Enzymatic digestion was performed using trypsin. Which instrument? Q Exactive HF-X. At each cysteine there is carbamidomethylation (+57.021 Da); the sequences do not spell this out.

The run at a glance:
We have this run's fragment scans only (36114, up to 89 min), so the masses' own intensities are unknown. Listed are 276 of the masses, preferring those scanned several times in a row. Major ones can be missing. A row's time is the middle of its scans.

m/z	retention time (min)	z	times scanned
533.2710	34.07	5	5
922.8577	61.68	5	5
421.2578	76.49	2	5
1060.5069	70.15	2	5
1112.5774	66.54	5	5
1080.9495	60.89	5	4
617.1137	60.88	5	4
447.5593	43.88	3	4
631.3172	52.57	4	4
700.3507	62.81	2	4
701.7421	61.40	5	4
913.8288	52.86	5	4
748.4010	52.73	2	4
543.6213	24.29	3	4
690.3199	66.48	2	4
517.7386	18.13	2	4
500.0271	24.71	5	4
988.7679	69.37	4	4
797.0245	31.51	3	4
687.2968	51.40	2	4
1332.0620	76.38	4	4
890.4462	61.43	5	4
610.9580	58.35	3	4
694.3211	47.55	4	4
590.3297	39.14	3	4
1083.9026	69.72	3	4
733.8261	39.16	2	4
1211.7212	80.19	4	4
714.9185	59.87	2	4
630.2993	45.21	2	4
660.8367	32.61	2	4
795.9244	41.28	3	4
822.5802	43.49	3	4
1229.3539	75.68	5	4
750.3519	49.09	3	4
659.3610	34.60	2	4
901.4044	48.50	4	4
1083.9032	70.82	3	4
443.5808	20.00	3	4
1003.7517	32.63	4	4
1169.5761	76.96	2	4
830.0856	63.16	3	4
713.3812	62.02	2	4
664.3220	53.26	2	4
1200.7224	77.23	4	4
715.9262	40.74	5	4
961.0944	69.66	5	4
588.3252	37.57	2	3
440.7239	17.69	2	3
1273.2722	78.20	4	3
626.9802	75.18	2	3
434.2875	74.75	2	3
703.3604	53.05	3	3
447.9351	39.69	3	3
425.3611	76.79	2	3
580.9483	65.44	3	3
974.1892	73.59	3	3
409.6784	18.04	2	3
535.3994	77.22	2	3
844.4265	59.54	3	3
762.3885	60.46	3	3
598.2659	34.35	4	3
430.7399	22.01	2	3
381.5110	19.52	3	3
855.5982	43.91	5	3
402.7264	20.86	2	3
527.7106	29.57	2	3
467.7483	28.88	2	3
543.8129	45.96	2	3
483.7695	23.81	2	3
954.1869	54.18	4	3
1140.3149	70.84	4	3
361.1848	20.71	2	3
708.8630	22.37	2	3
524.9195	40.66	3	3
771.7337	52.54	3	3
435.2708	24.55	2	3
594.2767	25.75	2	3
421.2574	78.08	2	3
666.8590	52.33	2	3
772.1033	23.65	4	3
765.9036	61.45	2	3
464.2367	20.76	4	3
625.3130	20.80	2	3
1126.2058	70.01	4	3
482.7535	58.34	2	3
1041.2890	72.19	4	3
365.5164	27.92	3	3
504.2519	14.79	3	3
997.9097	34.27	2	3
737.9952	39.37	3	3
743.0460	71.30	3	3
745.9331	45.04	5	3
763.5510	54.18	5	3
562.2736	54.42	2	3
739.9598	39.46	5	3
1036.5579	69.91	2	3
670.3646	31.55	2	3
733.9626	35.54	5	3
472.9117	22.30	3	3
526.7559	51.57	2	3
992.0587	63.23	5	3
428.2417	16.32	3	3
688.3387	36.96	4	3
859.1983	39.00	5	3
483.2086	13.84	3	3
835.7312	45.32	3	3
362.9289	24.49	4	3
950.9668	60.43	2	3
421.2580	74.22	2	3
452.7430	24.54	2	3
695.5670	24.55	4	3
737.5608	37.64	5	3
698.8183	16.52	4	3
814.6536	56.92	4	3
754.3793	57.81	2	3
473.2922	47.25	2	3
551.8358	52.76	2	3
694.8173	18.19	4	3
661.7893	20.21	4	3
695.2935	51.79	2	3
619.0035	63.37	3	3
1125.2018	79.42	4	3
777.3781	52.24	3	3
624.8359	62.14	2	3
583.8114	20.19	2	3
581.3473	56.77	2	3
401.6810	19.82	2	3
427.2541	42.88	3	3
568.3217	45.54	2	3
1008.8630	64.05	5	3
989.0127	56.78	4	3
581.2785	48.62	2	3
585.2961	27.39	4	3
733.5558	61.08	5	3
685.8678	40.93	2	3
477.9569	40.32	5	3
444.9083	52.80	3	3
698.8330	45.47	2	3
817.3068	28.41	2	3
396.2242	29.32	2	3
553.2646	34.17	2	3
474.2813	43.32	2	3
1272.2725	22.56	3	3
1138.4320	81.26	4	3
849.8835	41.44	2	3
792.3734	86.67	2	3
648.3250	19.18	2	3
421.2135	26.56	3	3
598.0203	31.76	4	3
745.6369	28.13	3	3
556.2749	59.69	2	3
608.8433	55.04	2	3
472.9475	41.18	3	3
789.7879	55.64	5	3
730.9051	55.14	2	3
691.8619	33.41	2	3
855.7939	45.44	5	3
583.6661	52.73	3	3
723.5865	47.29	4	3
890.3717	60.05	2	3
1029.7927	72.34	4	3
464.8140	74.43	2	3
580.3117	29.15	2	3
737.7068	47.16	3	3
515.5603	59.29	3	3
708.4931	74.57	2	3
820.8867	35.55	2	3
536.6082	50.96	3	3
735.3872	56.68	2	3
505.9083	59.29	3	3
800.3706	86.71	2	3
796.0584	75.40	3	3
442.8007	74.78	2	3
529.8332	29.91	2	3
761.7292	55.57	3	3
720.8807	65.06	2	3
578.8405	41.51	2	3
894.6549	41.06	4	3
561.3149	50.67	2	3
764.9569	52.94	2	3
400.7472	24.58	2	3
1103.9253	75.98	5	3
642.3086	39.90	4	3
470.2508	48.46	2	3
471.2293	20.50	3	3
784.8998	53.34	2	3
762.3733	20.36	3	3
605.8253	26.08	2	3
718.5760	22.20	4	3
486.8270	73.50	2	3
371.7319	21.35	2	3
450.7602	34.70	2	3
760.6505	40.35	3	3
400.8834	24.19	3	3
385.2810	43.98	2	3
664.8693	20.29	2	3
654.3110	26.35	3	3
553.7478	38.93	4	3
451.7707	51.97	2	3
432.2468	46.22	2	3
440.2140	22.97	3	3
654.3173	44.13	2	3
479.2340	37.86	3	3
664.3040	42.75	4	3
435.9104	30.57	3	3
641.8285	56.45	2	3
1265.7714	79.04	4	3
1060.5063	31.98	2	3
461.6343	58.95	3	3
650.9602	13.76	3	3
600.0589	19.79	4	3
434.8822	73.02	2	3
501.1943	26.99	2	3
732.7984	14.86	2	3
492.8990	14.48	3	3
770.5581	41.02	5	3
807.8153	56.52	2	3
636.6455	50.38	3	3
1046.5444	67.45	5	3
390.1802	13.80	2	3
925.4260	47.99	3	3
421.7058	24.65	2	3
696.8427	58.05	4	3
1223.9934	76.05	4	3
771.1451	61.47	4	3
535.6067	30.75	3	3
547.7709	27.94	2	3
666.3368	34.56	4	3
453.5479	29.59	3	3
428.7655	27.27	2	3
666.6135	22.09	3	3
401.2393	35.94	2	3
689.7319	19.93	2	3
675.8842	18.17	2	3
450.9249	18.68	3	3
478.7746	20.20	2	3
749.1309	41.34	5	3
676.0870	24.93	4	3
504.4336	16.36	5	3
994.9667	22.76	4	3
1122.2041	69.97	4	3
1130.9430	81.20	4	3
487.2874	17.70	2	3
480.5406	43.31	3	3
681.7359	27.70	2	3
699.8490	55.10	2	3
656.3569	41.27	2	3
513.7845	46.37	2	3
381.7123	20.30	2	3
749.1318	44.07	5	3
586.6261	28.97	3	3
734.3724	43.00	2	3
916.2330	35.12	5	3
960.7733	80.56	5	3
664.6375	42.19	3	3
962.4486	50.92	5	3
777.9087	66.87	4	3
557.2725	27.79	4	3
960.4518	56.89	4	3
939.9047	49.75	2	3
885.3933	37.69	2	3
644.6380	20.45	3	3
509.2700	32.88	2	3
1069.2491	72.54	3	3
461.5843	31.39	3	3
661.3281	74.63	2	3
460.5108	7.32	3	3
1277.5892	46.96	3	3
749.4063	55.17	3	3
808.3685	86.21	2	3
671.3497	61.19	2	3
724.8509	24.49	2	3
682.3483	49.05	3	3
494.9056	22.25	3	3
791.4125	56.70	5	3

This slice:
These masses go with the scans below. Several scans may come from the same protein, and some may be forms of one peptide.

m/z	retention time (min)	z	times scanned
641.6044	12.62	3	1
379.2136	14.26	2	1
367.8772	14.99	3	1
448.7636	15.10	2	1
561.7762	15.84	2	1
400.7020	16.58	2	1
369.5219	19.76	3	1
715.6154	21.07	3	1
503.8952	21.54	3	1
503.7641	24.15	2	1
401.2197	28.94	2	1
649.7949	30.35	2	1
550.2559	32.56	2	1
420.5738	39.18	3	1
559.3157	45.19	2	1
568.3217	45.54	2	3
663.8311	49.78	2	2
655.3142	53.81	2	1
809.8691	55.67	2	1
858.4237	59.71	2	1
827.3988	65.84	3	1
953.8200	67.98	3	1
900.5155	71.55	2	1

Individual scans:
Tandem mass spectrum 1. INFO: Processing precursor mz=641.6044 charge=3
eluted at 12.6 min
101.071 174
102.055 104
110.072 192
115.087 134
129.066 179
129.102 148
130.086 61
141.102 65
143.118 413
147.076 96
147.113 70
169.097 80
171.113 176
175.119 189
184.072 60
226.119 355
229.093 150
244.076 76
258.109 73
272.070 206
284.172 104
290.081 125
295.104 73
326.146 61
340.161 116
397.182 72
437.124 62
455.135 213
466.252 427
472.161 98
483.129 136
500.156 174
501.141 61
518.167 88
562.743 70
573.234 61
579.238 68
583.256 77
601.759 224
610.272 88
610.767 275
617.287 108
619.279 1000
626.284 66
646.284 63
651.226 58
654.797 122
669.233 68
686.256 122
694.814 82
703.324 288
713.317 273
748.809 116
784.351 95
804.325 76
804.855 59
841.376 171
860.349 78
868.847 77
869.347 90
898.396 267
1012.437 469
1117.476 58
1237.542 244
Assignments: Q immonium (101.07) | a1 (102.06) | H immonium (110.07) | int. GA (129.07) | int. PA-CO (141.10) | int. PA (169.10) | y1 (175.12) | int. PQ (226.12) | int. NN (229.09) | b2-H2O (272.07) | b2 (290.08) | int. NNP (326.15) | int. PQN (340.16) | int. NNPA (397.18) | y4 (466.25) | b4-H2O (500.16) | b4-NH3 (501.14) | b4 (518.17) | y12-H2O^2 (610.27) | y12-NH3^2 (610.77) | y12^2 (619.28) | y5 (626.28) | y13-NH3^2 (646.28) | y13^2 (654.80) | b6-NH3 (669.23) | b6 (686.26) | y14-NH3^2 (694.81) | y14^2 (703.32) | y6 (713.32) | y7 (784.35) | y8 (841.38) | y9 (898.40) | y10 (1012.44) | y12 (1237.54)
Best match: ECNNPAPQNGGASCPGHR
Estimated confidence: confident, 99%
Competing matches: n/a

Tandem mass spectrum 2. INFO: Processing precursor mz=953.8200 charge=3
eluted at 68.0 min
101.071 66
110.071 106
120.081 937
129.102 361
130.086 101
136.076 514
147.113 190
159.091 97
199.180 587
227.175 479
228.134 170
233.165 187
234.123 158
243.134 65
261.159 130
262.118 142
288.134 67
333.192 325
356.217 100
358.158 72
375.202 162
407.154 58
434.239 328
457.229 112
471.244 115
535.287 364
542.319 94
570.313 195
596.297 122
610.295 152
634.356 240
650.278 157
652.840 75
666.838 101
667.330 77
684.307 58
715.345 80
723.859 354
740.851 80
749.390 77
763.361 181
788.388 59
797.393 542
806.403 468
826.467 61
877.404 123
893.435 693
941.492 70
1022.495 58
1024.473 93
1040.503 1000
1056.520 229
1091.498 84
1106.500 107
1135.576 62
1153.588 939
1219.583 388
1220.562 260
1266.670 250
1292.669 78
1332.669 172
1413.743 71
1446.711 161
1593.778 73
Assignments: Q immonium (101.07) | F immonium (120.08) | y1-H2O (129.10) | y1-NH3 (130.09) | Y immonium (136.08) | y1 (147.11) | W immonium (159.09) | a2 (199.18) | b2 (227.18) | int. LN (228.13) | int. FI-CO (233.17) | int. NF-CO (234.12) | int. LE (243.13) | int. FI (261.16) | int. NF (262.12) | int. TW (288.13) | y2 (333.19) | b3 (356.22) | int. LED (358.16) | int. LNF (375.20) | int. FSGD (407.15) | y3 (434.24) | int. LEDV (457.23) | b4 (471.24) | y4 (535.29) | a5 (542.32) | b5 (570.31) | b10^2 (610.30) | y5 (634.36) | b11^2 (666.84) | b12-NH3^2 (715.35) | b12^2 (723.86) | y7-H2O (788.39) | b13^2 (797.39) | y7 (806.40) | b7 (826.47) | y8 (893.44) | b8 (941.49) | y9-H2O (1022.50) | y9 (1040.50) | b9 (1056.52) | y10-H2O (1135.58) | y10 (1153.59) | b10 (1219.58) | y11 (1266.67) | b11 (1332.67) | y12 (1413.74) | b12 (1446.71) | b13 (1593.78)
Best match: ILEDVKQDDYLNFILFSGDVTTWK
Estimated confidence: confident, 99%
Competing matches: n/a

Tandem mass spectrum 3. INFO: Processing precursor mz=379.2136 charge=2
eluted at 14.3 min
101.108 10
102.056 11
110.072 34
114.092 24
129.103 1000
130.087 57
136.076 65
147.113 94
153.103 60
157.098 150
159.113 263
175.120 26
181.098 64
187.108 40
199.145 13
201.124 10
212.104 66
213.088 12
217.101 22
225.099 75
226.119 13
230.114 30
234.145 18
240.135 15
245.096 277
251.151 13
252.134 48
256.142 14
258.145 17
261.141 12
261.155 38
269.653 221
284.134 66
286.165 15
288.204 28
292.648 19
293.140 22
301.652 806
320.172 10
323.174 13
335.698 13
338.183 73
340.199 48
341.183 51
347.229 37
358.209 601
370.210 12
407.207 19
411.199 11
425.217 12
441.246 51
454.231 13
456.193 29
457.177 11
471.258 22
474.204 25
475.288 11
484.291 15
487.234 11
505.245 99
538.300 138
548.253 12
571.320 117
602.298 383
Assignments: K immonium (101.11) | H immonium (110.07) | y1-H2O (129.10) | y1-NH3 (130.09) | y1 (147.11) | a2 (159.11) | b2 (187.11) | y2 (234.15) | y5^2 (286.17) | y6^2 (335.70) | y3 (347.23) | p-H2O^2 (370.21) | b4 (411.20) | y4 (484.29) | y5 (571.32)
Best match: SVSHISK
Estimated confidence: fairly confident, 85%
Competing matches: n/a

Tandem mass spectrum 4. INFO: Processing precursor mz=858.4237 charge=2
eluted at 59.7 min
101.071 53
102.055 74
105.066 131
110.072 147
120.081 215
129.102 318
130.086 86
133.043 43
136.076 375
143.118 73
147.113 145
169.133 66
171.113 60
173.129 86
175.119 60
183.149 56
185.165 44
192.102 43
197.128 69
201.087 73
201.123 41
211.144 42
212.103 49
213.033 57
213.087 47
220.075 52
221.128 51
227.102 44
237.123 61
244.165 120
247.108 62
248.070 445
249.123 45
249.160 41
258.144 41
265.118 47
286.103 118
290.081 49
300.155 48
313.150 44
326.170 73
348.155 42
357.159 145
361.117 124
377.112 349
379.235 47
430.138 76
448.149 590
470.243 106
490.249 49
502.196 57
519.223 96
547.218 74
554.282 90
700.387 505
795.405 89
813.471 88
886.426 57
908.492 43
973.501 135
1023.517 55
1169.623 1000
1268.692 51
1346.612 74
Assignments: E immonium (102.06) | y1-H2O (129.10) | y1-NH3 (130.09) | C(cam) immonium (133.04) | int. AV-CO (143.12) | y1 (147.11) | int. VP-CO (169.13) | int. AV (171.11) | int. LP-CO (183.15) | int. VP (197.13) | int. EA (201.09) | int. LP (211.14) | a2 (220.08) | b2 (248.07) | int. CE (290.08) | int. EAV (300.16) | int. PLD (326.17) | int. PVC (357.16) | int. CEA (361.12) | b3 (377.11) | b4-H2O (430.14) | b4 (448.15) | int. PVCL (470.24) | y4 (490.25) | a5 (519.22) | b5 (547.22) | int. PLDLD (554.28) | y6 (700.39) | y7 (813.47) | y8 (973.50) | y10 (1169.62) | y11 (1268.69)
Best match: SCEAVPVCLPLDLDK
Estimated confidence: confident, 99%
Competing matches: n/a

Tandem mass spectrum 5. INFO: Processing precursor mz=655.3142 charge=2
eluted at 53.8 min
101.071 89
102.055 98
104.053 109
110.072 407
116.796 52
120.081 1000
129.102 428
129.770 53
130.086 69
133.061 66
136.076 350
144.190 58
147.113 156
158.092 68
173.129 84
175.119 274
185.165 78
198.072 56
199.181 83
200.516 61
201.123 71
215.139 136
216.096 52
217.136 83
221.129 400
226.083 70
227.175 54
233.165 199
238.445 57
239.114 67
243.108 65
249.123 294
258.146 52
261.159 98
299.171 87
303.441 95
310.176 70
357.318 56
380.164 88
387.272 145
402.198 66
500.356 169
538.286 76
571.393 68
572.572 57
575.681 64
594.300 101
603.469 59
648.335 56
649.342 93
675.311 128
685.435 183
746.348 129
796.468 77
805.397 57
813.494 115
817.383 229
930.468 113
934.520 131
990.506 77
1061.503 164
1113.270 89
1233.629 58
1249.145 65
Assignments: M immonium (104.05) | F immonium (120.08) | y1-H2O (129.10) | y1-NH3 (130.09) | y1 (147.11) | a2 (221.13) | b2 (249.12) | b3 (380.16) | y4 (402.20) | y6 (675.31) | y7 (746.35) | y8 (817.38) | y9 (930.47) | y10 (1061.50)
Best match: TFMLAASWN(-17.03)GTK
Estimated confidence: leaning, 70%
Competing matches: n/a

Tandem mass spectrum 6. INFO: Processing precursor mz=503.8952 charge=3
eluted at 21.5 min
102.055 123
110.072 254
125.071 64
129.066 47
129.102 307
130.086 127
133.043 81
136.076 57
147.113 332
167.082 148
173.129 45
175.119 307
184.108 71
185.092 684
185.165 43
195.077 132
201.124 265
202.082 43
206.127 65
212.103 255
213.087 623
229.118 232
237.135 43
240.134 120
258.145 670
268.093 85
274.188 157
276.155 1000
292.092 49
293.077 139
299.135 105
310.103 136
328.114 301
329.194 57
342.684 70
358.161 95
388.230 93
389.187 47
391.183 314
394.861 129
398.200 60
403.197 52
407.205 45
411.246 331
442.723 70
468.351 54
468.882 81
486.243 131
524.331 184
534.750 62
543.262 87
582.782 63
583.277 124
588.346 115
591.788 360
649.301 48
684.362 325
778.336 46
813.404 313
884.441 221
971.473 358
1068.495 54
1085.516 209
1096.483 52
Assignments: E immonium (102.06) | H immonium (110.07) | C(cam) immonium (133.04) | y1 (175.12) | int. PN-CO (184.11) | a2 (185.09) | b2-H2O (195.08) | int. NS (202.08) | y3^2 (206.13) | int. PN (212.10) | b2 (213.09) | int. HV (237.14) | y2 (274.19) | int. PNS (299.14) | b3-H2O (310.10) | b3 (328.11) | y5^2 (342.68) | y10^3 (394.86) | y6-H2O^2 (398.20) | y6^2 (407.21) | y3 (411.25) | y7^2 (442.72) | y8^2 (486.24) | y4 (524.33) | y9-NH3^2 (534.75) | y9^2 (543.26) | y10-H2O^2 (582.78) | y10-NH3^2 (583.28) | y10^2 (591.79) | y11^2 (649.30) | y5 (684.36) | y6 (813.40) | y7 (884.44) | y8 (971.47) | y9-NH3 (1068.50) | y9 (1085.52)
Best match: DPDPNSAECLHVR
Estimated confidence: confident, 99%
Competing matches: n/a

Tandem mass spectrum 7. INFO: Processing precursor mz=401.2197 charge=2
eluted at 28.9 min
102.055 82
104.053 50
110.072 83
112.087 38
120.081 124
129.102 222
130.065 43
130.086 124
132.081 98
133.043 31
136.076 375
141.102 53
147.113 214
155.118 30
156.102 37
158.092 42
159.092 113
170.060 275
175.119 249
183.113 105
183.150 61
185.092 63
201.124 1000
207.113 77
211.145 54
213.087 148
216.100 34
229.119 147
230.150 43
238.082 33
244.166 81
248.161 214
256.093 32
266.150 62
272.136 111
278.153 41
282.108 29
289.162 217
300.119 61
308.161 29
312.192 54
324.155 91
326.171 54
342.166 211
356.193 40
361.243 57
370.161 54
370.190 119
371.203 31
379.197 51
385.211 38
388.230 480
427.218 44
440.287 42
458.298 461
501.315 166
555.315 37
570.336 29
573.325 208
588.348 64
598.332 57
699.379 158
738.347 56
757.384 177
Assignments: y1-H2O (129.10) | y1-NH3 (130.09) | y1 (147.11) | a2 (201.12) | b2 (229.12) | y2-H2O (230.15) | y2 (248.16) | int. PLT (312.19) | int. LDP (326.17) | y3 (361.24) | int. DPLT (427.22) | y4-H2O (440.29) | y4 (458.30) | y5-H2O (555.32) | y5 (573.33)
Best match: DLDPLTK
Estimated confidence: confident, 99%
Competing matches: n/a

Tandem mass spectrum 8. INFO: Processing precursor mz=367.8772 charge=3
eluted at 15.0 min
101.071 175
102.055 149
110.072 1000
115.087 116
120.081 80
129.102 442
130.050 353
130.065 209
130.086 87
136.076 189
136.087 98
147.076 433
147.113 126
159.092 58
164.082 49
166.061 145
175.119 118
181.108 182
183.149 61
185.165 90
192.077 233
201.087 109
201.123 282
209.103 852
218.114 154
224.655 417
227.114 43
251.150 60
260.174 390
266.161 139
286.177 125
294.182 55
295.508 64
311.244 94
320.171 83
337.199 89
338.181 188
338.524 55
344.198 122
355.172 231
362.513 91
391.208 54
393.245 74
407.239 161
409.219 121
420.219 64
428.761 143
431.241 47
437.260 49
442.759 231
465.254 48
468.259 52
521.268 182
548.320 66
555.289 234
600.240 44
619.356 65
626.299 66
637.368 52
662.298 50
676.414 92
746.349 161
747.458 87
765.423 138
Assignments: Q immonium (101.07) | H immonium (110.07) | y1-NH3 (130.05) | y1 (147.08) | a2 (181.11) | y2-NH3 (201.09) | int. LS (201.12) | b2 (209.10) | y2 (218.11) | int. IH (251.15) | int. HK (266.16) | b3-NH3 (320.17) | b3 (337.20) | int. SIH (338.18) | y9^3 (344.20) | y3 (355.17) | int. SIHA (409.22) | b8^2 (442.76) | y4 (468.26) | int. PLSIH (548.32) | y5 (555.29) | int. PLSIHA (619.36) | b7 (747.46) | y7 (765.42)
Best match: AHKPLSIHAQ
Estimated confidence: confident, 99%
Competing matches: n/a

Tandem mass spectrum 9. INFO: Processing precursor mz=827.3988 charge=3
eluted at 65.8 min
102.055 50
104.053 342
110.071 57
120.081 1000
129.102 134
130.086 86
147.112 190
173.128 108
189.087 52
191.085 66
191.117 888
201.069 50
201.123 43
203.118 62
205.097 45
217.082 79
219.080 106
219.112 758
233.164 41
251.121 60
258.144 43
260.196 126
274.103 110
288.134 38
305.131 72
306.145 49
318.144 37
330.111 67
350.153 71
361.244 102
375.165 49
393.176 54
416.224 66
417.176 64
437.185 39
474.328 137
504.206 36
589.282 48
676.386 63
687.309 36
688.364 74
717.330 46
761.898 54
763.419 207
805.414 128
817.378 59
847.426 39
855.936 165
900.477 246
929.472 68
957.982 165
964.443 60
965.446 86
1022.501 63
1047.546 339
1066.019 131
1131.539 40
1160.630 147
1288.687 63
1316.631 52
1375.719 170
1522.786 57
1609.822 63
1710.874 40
Assignments: E immonium (102.06) | M immonium (104.05) | H immonium (110.07) | F immonium (120.08) | y1-H2O (129.10) | y1-NH3 (130.09) | y1 (147.11) | int. TS (189.09) | int. MS-CO (191.09) | a2 (191.12) | int. MS-H2O (201.07) | int. GF (205.10) | int. SE (217.08) | int. MS (219.08) | b2 (219.11) | y2 (260.20) | int. SEG (274.10) | int. GFT-H2O (288.13) | int. GFT (306.15) | b3 (350.15) | y3 (361.24) | int. GFTS (393.18) | b4 (437.19) | y4 (474.33) | y6 (676.39) | y12^2 (688.36) | y13^2 (761.90) | y7 (763.42) | y14^2 (805.41) | y15-NH3^2 (847.43) | y15^2 (855.94) | y8 (900.48) | y16^2 (929.47) | y17^2 (957.98) | y18^2 (1022.50) | y9 (1047.55) | y19^2 (1066.02) | y20^2 (1131.54) | y10 (1160.63) | y11 (1288.69) | y12 (1375.72) | y13 (1522.79) | y14 (1609.82) | y15 (1710.87)
Best match: AFMSEGFTSFSQIFHSSDLTIK
Estimated confidence: confident, 99%
Competing matches: n/a
Apparently also in the isolation window: SLGISPFHEFAEVVFTANDSGPR (3+, m/z 826.41): b2 (201.12) | b3 (258.14) | y4 (416.22) | y8 (817.38) | y9 (964.44)

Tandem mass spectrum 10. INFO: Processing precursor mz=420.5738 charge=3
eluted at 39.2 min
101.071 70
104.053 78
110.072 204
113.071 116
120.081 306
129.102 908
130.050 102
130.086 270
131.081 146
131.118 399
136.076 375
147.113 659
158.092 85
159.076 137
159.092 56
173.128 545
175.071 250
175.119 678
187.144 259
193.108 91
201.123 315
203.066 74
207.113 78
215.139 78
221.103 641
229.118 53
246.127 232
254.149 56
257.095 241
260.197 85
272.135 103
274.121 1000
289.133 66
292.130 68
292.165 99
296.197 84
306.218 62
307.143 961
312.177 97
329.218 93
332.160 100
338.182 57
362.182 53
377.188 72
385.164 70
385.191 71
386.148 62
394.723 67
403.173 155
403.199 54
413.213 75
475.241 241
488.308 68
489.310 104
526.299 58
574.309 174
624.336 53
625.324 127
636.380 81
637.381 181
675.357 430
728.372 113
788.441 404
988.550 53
Assignments: H immonium (110.07) | a2 (131.08) | Y immonium (136.08) | y1-NH3 (158.09) | b2 (159.08) | y1 (175.12) | b3-H2O (254.15) | y2 (312.18) | y5^2 (338.18) | y6^2 (394.72) | y3 (475.24) | y4 (574.31) | y5 (675.36) | y6 (788.44) | y8 (988.55)
Best match: GTISILTVYHR
Estimated confidence: confident, 99%
Competing matches: n/a

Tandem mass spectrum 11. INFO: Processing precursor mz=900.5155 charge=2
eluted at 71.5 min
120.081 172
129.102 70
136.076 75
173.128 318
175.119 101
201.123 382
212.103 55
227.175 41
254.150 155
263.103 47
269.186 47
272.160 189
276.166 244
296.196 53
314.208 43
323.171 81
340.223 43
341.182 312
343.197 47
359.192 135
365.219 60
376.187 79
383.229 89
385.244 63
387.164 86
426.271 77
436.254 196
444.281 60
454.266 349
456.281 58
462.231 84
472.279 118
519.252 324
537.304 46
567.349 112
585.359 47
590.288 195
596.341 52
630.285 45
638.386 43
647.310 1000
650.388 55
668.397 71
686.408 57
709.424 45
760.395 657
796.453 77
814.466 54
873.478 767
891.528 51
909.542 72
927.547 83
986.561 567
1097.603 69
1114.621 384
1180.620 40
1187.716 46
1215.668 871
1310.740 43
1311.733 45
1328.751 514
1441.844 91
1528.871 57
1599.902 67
Assignments: a2 (173.13) | y1 (175.12) | b2 (201.12) | int. LL (227.18) | b3-H2O (254.15) | b3 (272.16) | y2 (276.17) | int. SLL-H2O (296.20) | int. SLL (314.21) | b4-H2O (341.18) | int. LTQ (343.20) | b4 (359.19) | int. IASL (385.24) | a5 (444.28) | b5-H2O (454.27) | int. LLTQ (456.28) | y4 (462.23) | b5 (472.28) | y5 (519.25) | b6-H2O (567.35) | b6 (585.36) | y6 (590.29) | y7-NH3 (630.29) | y7 (647.31) | b7-H2O (668.40) | b7 (686.41) | y8 (760.40) | b8-H2O (796.45) | b8 (814.47) | y9 (873.48) | b9-H2O (909.54) | b9 (927.55) | y10 (986.56) | y11-NH3 (1097.60) | y11 (1114.62) | y12 (1215.67) | y13-H2O (1310.74) | y13-NH3 (1311.73) | y13 (1328.75) | y14 (1441.84) | y15 (1528.87) | y16 (1599.90)
Best match: SIASLLTQILLGAGGETR
Estimated confidence: confident, 99%
Competing matches: n/a

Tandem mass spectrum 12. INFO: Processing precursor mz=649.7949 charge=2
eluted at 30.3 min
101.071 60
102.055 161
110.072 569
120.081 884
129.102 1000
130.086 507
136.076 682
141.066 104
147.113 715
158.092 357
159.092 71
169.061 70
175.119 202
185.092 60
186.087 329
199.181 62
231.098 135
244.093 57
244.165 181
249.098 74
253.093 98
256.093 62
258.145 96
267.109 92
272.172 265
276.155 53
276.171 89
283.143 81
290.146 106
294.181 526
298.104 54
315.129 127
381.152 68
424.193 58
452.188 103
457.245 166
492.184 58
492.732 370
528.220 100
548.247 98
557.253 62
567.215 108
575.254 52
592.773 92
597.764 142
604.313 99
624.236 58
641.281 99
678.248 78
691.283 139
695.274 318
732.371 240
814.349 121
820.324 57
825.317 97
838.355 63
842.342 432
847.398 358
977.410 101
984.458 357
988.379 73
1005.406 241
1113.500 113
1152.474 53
Assignments: E immonium (102.06) | H immonium (110.07) | F immonium (120.08) | y1-H2O (129.10) | y1-NH3 (130.09) | Y immonium (136.08) | y1 (147.11) | a2 (158.09) | b2-NH3 (169.06) | b2 (186.09) | int. DGA (244.09) | int. EH-H2O (249.10) | int. HD (253.09) | int. EH (267.11) | y2-H2O (276.17) | y2 (294.18) | b3-NH3 (298.10) | b3 (315.13) | int. HDGA (381.15) | a4 (424.19) | b4 (452.19) | y3 (457.25) | y8^2 (492.73) | y9-H2O^2 (548.25) | y9^2 (557.25) | b5 (567.22) | y10^2 (592.77) | y4 (604.31) | b6 (624.24) | p-NH3^2 (641.28) | b7-NH3 (678.25) | b7 (695.27) | y6 (732.37) | a8 (814.35) | b8-NH3 (825.32) | b8 (842.34) | y7 (847.40) | a9 (977.41) | y8 (984.46) | b9-NH3 (988.38) | b9 (1005.41) | y9 (1113.50) | b10 (1152.47)
Best match: NAEHDGAFYFK
Estimated confidence: confident, 99%
Competing matches: n/a

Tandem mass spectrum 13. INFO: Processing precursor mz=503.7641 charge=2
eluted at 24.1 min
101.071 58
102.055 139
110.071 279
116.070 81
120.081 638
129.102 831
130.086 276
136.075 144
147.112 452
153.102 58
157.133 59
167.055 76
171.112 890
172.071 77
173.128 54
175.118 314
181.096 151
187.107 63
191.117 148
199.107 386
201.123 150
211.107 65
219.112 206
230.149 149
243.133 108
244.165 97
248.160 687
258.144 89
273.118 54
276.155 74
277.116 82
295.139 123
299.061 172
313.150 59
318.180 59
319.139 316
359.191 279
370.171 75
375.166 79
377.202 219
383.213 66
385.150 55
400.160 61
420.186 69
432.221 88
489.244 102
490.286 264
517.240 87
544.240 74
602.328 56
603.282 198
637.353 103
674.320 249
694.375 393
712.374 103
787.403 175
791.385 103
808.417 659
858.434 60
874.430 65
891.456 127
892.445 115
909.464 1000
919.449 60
Assignments: E immonium (102.06) | F immonium (120.08) | y1-H2O (129.10) | y1-NH3 (130.09) | y1 (147.11) | a2 (171.11) | int. NG (172.07) | b2-H2O (181.10) | b2 (199.11) | y2-H2O (230.15) | int. LE (243.13) | y2 (248.16) | int. TNG (273.12) | b3-H2O (295.14) | b3 (313.15) | int. GFL (318.18) | int. NGF (319.14) | y3-H2O (359.19) | b4 (370.17) | y3 (377.20) | int. TNGF (420.19) | int. NGFL (432.22) | a5 (489.24) | y4 (490.29) | b5 (517.24) | y5 (637.35) | y6 (694.38) | y7-NH3 (791.39) | y7 (808.42) | y8-H2O (891.46) | y8-NH3 (892.45) | y8 (909.46)
Best match: PTNGFLETK
Estimated confidence: confident, 99%
Competing matches: n/a

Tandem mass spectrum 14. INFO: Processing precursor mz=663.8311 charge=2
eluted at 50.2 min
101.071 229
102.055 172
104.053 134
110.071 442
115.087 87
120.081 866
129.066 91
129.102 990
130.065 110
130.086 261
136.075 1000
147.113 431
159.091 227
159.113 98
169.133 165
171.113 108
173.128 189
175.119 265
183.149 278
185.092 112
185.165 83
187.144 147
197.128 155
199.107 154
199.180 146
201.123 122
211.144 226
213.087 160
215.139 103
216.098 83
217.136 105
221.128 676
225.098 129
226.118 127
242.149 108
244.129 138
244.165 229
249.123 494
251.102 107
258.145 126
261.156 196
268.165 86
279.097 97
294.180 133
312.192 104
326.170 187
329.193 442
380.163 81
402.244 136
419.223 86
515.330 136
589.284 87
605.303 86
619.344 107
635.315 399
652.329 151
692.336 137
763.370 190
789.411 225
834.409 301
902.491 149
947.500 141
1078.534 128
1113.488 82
Assignments: M immonium (104.05) | F immonium (120.08) | y1-H2O (129.10) | y1-NH3 (130.09) | y1 (147.11) | W immonium (159.09) | a2 (221.13) | b2 (249.12) | b3 (380.16) | y4 (419.22) | y5 (605.30) | b6 (635.32) | y6 (692.34) | y7 (763.37) | y8 (834.41) | y9 (947.50) | y10 (1078.53)
Best match: TFMLAASWNGTK
Estimated confidence: confident, 99%
Competing matches: n/a

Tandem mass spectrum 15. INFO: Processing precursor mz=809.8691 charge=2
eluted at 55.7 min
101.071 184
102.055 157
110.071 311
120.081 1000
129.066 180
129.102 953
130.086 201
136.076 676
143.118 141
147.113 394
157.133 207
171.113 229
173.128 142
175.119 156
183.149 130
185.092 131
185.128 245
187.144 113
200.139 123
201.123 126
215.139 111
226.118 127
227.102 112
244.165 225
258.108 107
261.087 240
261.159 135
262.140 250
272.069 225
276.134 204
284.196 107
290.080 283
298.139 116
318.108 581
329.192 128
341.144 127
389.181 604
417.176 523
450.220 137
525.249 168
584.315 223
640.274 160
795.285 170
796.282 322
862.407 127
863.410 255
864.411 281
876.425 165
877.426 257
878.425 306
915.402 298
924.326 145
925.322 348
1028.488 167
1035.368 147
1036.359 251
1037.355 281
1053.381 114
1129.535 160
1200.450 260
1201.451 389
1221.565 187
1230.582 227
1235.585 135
Assignments: Q immonium (101.07) | a1 (102.06) | F immonium (120.08) | y1-H2O (129.10) | y1-NH3 (130.09) | y1 (147.11) | b2-H2O (272.07) | b2 (290.08) | y4 (525.25) | y5 (640.27) | y7 (915.40) | y8 (1028.49) | y9 (1129.54) | y10 (1230.58)
Best match: ECVTTLFQDACFK
Estimated confidence: confident, 99%
Competing matches: n/a

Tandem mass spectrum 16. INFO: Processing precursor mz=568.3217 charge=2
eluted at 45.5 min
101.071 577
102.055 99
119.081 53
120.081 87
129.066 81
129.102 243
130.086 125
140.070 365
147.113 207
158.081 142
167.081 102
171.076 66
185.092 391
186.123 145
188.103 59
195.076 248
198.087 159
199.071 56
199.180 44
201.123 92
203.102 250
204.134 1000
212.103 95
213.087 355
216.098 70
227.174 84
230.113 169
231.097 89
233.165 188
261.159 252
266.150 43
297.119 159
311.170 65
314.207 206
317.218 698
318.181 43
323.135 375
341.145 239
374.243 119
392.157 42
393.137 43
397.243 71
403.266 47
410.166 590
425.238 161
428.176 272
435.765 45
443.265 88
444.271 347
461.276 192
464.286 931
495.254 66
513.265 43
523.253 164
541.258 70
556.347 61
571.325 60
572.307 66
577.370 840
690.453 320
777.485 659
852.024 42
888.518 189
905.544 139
Assignments: Q immonium (101.07) | a1 (102.06) | F immonium (120.08) | y1-H2O (129.10) | y1-NH3 (130.09) | y1 (147.11) | y2-H2O (186.12) | int. QS-CO (188.10) | int. QS-H2O (198.09) | int. II-CO (199.18) | int. SI (201.12) | a2 (203.10) | y2 (204.13) | int. TQ-H2O (212.10) | b2-H2O (213.09) | int. QS (216.10) | int. II (227.17) | int. TQ (230.11) | b2 (231.10) | int. IF-CO (233.17) | int. IF (261.16) | int. SII (314.21) | y3 (317.22) | int. FLG (318.18) | b3-H2O (341.15) | int. IIF (374.24) | b4-H2O (428.18) | y8-H2O^2 (444.27) | int. SIIF (461.28) | y4 (464.29) | b5-H2O (541.26) | y5 (577.37) | y6 (690.45) | y7 (777.49) | y8-NH3 (888.52) | y8 (905.54)
Best match: ETQSIIFLGK
Estimated confidence: confident, 99%
Competing matches: n/a

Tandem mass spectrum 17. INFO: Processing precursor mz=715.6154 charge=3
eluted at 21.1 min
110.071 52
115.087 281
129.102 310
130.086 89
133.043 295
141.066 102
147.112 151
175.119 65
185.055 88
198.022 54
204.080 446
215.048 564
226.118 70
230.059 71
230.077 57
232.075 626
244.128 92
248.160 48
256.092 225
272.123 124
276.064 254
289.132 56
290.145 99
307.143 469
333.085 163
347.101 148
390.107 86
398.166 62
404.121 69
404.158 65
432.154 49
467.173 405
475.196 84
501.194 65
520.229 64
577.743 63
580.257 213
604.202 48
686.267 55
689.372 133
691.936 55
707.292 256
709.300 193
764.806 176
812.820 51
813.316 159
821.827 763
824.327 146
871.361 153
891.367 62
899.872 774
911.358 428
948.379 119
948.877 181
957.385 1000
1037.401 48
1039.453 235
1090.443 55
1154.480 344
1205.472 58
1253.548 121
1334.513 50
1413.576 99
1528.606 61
Assignments: y1-H2O (129.10) | y1-NH3 (130.09) | C(cam) immonium (133.04) | y1 (147.11) | a2 (204.08) | int. ND (230.08) | b2 (232.08) | int. DK (244.13) | int. DGV (272.12) | int. CD (276.06) | y2-H2O (289.13) | y2 (307.14) | int. CDG (333.09) | b3 (347.10) | int. NDC (390.11) | b4 (404.12) | y6-NH3^2 (404.16) | int. CDGV (432.15) | y3 (467.17) | y8^2 (520.23) | y9^2 (577.74) | y4 (580.26) | y17^3 (691.94) | y11^2 (707.29) | y5 (709.30) | y12^2 (764.81) | y13-H2O^2 (812.82) | y13-NH3^2 (813.32) | y13^2 (821.83) | y6 (824.33) | y14^2 (871.36) | y15-NH3^2 (891.37) | y15^2 (899.87) | y7 (911.36) | y16-H2O^2 (948.38) | y16-NH3^2 (948.88) | y16^2 (957.39) | y17^2 (1037.40) | y8 (1039.45) | y9 (1154.48) | y10 (1253.55) | y11 (1413.58) | y12 (1528.61)
Best match: ACDGVNDCVDKSDELCCK
Estimated confidence: confident, 99%
Competing matches: n/a

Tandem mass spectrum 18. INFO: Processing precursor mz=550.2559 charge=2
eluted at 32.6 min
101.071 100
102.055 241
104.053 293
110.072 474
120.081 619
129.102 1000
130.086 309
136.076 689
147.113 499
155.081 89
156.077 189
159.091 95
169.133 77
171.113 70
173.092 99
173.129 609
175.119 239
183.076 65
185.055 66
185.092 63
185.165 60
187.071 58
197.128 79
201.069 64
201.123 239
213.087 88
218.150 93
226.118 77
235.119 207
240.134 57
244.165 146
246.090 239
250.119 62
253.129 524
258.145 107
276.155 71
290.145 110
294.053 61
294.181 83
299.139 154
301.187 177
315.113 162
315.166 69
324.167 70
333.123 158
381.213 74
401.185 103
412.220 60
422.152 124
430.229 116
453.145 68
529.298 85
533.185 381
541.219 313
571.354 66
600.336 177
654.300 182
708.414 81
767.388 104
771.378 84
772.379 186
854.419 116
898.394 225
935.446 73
Assignments: M immonium (104.05) | H immonium (110.07) | y1 (156.08) | y2-H2O (235.12) | b2 (246.09) | y2 (253.13) | b3-H2O (315.11) | int. NSL (315.17) | y3 (324.17) | b3 (333.12) | y5 (541.22) | y6 (654.30) | y7 (767.39) | y8 (854.42)
Best match: MNSLLGCAPH
Estimated confidence: confident, 99%
Competing matches: n/a

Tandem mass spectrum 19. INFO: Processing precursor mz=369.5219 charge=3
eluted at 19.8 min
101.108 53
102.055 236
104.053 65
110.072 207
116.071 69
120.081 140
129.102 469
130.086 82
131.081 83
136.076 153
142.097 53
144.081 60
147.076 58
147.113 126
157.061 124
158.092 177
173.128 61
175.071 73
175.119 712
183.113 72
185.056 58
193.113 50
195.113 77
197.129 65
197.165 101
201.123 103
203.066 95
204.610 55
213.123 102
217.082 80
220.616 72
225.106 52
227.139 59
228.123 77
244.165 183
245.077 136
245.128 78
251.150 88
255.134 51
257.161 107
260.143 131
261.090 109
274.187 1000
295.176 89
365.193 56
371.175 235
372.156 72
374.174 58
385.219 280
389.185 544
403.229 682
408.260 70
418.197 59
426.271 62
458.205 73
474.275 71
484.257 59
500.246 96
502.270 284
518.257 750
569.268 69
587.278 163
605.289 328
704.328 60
Assignments: a1 (101.11) | E immonium (102.06) | M immonium (104.05) | y1-NH3 (158.09) | int. LS-CO (173.13) | int. SD-CO (175.07) | y1 (175.12) | int. LS-H2O (183.11) | int. SD-H2O (185.06) | y3-H2O^2 (193.11) | int. LS (201.12) | int. SD (203.07) | int. DE-CO (217.08) | int. DE (245.08) | y2-NH3 (257.16) | b2 (260.14) | int. ME (261.09) | y2 (274.19) | b3-H2O (371.18) | b3-NH3 (372.16) | int. MEL (374.17) | y3-H2O (385.22) | b3 (389.19) | y3 (403.23) | b8-NH3^2 (458.21) | a4 (474.28) | b4-H2O (484.26) | y4-H2O (500.25) | b4 (502.27) | y4 (518.26) | y5-H2O (587.28) | y5 (605.29) | b6 (704.33)
Best match: KMELSDEVR
Estimated confidence: confident, 99%
Competing matches: n/a

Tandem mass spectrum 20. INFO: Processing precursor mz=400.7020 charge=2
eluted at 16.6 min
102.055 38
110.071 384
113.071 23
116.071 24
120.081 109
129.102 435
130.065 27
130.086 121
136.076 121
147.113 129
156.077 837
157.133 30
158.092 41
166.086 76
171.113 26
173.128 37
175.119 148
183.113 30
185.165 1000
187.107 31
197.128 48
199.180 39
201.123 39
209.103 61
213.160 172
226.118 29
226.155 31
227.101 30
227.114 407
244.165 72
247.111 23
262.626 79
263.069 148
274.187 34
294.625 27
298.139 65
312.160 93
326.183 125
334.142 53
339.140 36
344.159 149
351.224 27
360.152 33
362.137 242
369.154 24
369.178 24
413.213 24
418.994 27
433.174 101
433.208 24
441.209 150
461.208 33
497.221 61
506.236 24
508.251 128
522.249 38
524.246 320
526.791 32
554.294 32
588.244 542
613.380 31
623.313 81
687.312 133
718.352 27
Assignments: H immonium (110.07) | y1 (156.08) | int. VA (171.11) | a2 (185.17) | y2-H2O (209.10) | b2 (213.16) | y2 (227.11) | int. VM(+15.99) (247.11) | y5-CH4SO^2 (262.63) | int. M(+15.99)D (263.07) | y5^2 (294.63) | y6-CH4SO^2 (312.16) | y3 (326.18) | y6^2 (344.16) | int. VM(+15.99)D (362.14) | int. M(+15.99)DVA (433.17) | y4 (441.21) | int. VM(+15.99)DV (461.21) | y5-CH4SO (524.25) | y5 (588.24) | y6-CH4SO (623.31) | y6 (687.31)
Best match: LVM(+15.99)DVAH
Estimated confidence: confident, 99%
Competing matches: n/a

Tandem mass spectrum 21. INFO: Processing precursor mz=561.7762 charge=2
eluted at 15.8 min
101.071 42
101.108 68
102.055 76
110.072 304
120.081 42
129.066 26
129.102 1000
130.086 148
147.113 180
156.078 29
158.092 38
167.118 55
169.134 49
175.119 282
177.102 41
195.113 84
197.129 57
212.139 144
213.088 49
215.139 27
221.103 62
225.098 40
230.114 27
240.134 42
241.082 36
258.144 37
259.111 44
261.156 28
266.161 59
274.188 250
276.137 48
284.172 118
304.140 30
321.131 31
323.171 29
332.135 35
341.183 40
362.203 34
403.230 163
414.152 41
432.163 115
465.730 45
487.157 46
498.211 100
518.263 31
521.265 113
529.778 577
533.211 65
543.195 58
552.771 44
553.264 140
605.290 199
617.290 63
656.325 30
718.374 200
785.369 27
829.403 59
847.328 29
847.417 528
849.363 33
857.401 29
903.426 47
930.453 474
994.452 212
Against scan 19, this peptide measures about 15.99 Da heavier. The peaks in common include scan 19's y1, y2 and y3. Moved by the same mass: that scan's b2 to 276.14, b4 to 518.26.
Assignments: a1 (101.11) | E immonium (102.06) | y1-NH3 (158.09) | y1 (175.12) | b2-CH4SO (212.14) | b2-NH3 (259.11) | y2 (274.19) | b2 (276.14) | b3-CH4SO (341.18) | y3 (403.23) | b4 (518.26) | p-CH4SO^2 (529.78) | p-H2O^2 (552.77) | p-NH3^2 (553.26) | b5 (605.29) | b6-CH4SO (656.33) | y6 (718.37) | b7-CH4SO (785.37) | y7-H2O (829.40) | y7 (847.42) | b7 (849.36) | y8-CH4SO (930.45) | y8 (994.45)
Best match: KM(+15.99)ELSDEVR
Estimated confidence: confident, 99%
Competing matches: n/a

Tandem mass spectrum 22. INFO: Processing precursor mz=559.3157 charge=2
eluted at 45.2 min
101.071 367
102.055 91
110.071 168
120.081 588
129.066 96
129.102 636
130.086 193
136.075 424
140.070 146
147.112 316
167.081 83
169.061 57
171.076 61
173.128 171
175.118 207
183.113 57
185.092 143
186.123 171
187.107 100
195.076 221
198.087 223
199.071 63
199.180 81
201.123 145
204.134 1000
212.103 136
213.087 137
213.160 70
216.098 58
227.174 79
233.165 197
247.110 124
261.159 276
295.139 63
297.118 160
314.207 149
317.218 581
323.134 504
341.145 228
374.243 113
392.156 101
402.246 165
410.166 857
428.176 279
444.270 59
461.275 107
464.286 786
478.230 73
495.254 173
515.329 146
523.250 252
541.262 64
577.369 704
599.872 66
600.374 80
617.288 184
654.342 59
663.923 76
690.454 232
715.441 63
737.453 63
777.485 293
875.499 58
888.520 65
Compared with scan 16, this peptide measures about 18.01 Da lighter. Shared peaks include that scan's y1, y2, y3, y4, y5, y6 and y7. Shifted by that mass: scan 16's b2 to 213.09.
Assignments: Q immonium (101.07) | a1 (102.06) | F immonium (120.08) | y1-H2O (129.10) | y1-NH3 (130.09) | y1 (147.11) | int. SI-CO (173.13) | int. SI-H2O (183.11) | a2 (185.09) | y2-H2O (186.12) | y2-NH3 (187.11) | b2-H2O (195.08) | int. QS-H2O (198.09) | int. II-CO (199.18) | int. SI (201.12) | y2 (204.13) | int. T(-18.01)Q (212.10) | b2 (213.09) | int. QS (216.10) | int. II (227.17) | int. IF-CO (233.17) | int. IF (261.16) | int. SII (314.21) | y3 (317.22) | b3-H2O (323.13) | b3 (341.15) | int. IIF (374.24) | b4-H2O (410.17) | b4 (428.18) | y8-H2O^2 (444.27) | int. SIIF (461.28) | y4 (464.29) | b5-H2O (523.25) | b5 (541.26) | y5 (577.37) | b6 (654.34) | y6 (690.45) | y7 (777.49) | y8-NH3 (888.52)
Best match: ET(-18.01)QSIIFLGK
Estimated confidence: tentative, 50%
Competing matches: E(-18.01)TQSIIFLGK [doubtful, 35%]
The doubt is over which residue is modified.

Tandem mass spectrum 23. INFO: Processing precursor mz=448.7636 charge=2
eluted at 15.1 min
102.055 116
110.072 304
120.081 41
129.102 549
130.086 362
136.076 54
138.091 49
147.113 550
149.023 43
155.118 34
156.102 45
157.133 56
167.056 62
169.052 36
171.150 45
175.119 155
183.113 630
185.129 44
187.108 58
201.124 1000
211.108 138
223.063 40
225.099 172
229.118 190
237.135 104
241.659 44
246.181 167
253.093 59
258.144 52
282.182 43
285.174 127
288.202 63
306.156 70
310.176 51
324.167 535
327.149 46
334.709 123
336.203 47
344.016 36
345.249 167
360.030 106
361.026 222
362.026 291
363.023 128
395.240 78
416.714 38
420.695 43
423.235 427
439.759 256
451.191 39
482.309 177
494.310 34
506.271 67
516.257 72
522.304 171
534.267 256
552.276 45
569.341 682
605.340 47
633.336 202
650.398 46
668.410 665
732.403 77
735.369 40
Assignments: a1 (102.06) | H immonium (110.07) | y1-H2O (129.10) | y1-NH3 (130.09) | y1 (147.11) | int. VS (187.11) | a2 (201.12) | b2-H2O (211.11) | int. SH (225.10) | b2 (229.12) | int. HV (237.14) | y4^2 (241.66) | y2 (246.18) | y5^2 (285.17) | int. VSH-H2O (306.16) | b3-H2O (310.18) | int. VSH (324.17) | y6^2 (334.71) | int. HVV (336.20) | y3 (345.25) | int. VVSH (423.24) | p-H2O^2 (439.76) | y4 (482.31) | b5-H2O (534.27) | b5 (552.28) | y5 (569.34) | b6-H2O (633.34) | y6-H2O (650.40) | y6 (668.41) | b7-H2O (732.40)
Best match: EVVSHVVK
Estimated confidence: confident, 99%
Competing matches: n/a

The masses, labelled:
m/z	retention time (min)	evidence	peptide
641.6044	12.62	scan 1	ECNNPAPQNGGASCPGHR
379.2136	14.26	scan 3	SVSHISK
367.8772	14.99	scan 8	AHKPLSIHAQ
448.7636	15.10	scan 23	EVVSHVVK
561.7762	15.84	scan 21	KM(+15.99)ELSDEVR
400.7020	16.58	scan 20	LVM(+15.99)DVAH
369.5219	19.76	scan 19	KMELSDEVR
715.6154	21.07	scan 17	ACDGVNDCVDKSDELCCK
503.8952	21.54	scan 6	DPDPNSAECLHVR
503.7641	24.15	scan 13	PTNGFLETK
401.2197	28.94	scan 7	DLDPLTK
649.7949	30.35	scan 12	NAEHDGAFYFK
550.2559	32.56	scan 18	MNSLLGCAPH
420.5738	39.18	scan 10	GTISILTVYHR
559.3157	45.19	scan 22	ET(-18.01)QSIIFLGK (site uncertain)
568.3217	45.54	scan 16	ETQSIIFLGK
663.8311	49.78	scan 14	TFMLAASWNGTK
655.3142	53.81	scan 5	TFMLAASWN(-17.03)GTK (uncertain)
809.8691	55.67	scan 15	ECVTTLFQDACFK
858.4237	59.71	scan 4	SCEAVPVCLPLDLDK
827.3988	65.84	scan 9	AFMSEGFTSFSQIFHSSDLTIK
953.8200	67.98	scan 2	ILEDVKQDDYLNFILFSGDVTTWK
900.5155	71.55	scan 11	SIASLLTQILLGAGGETR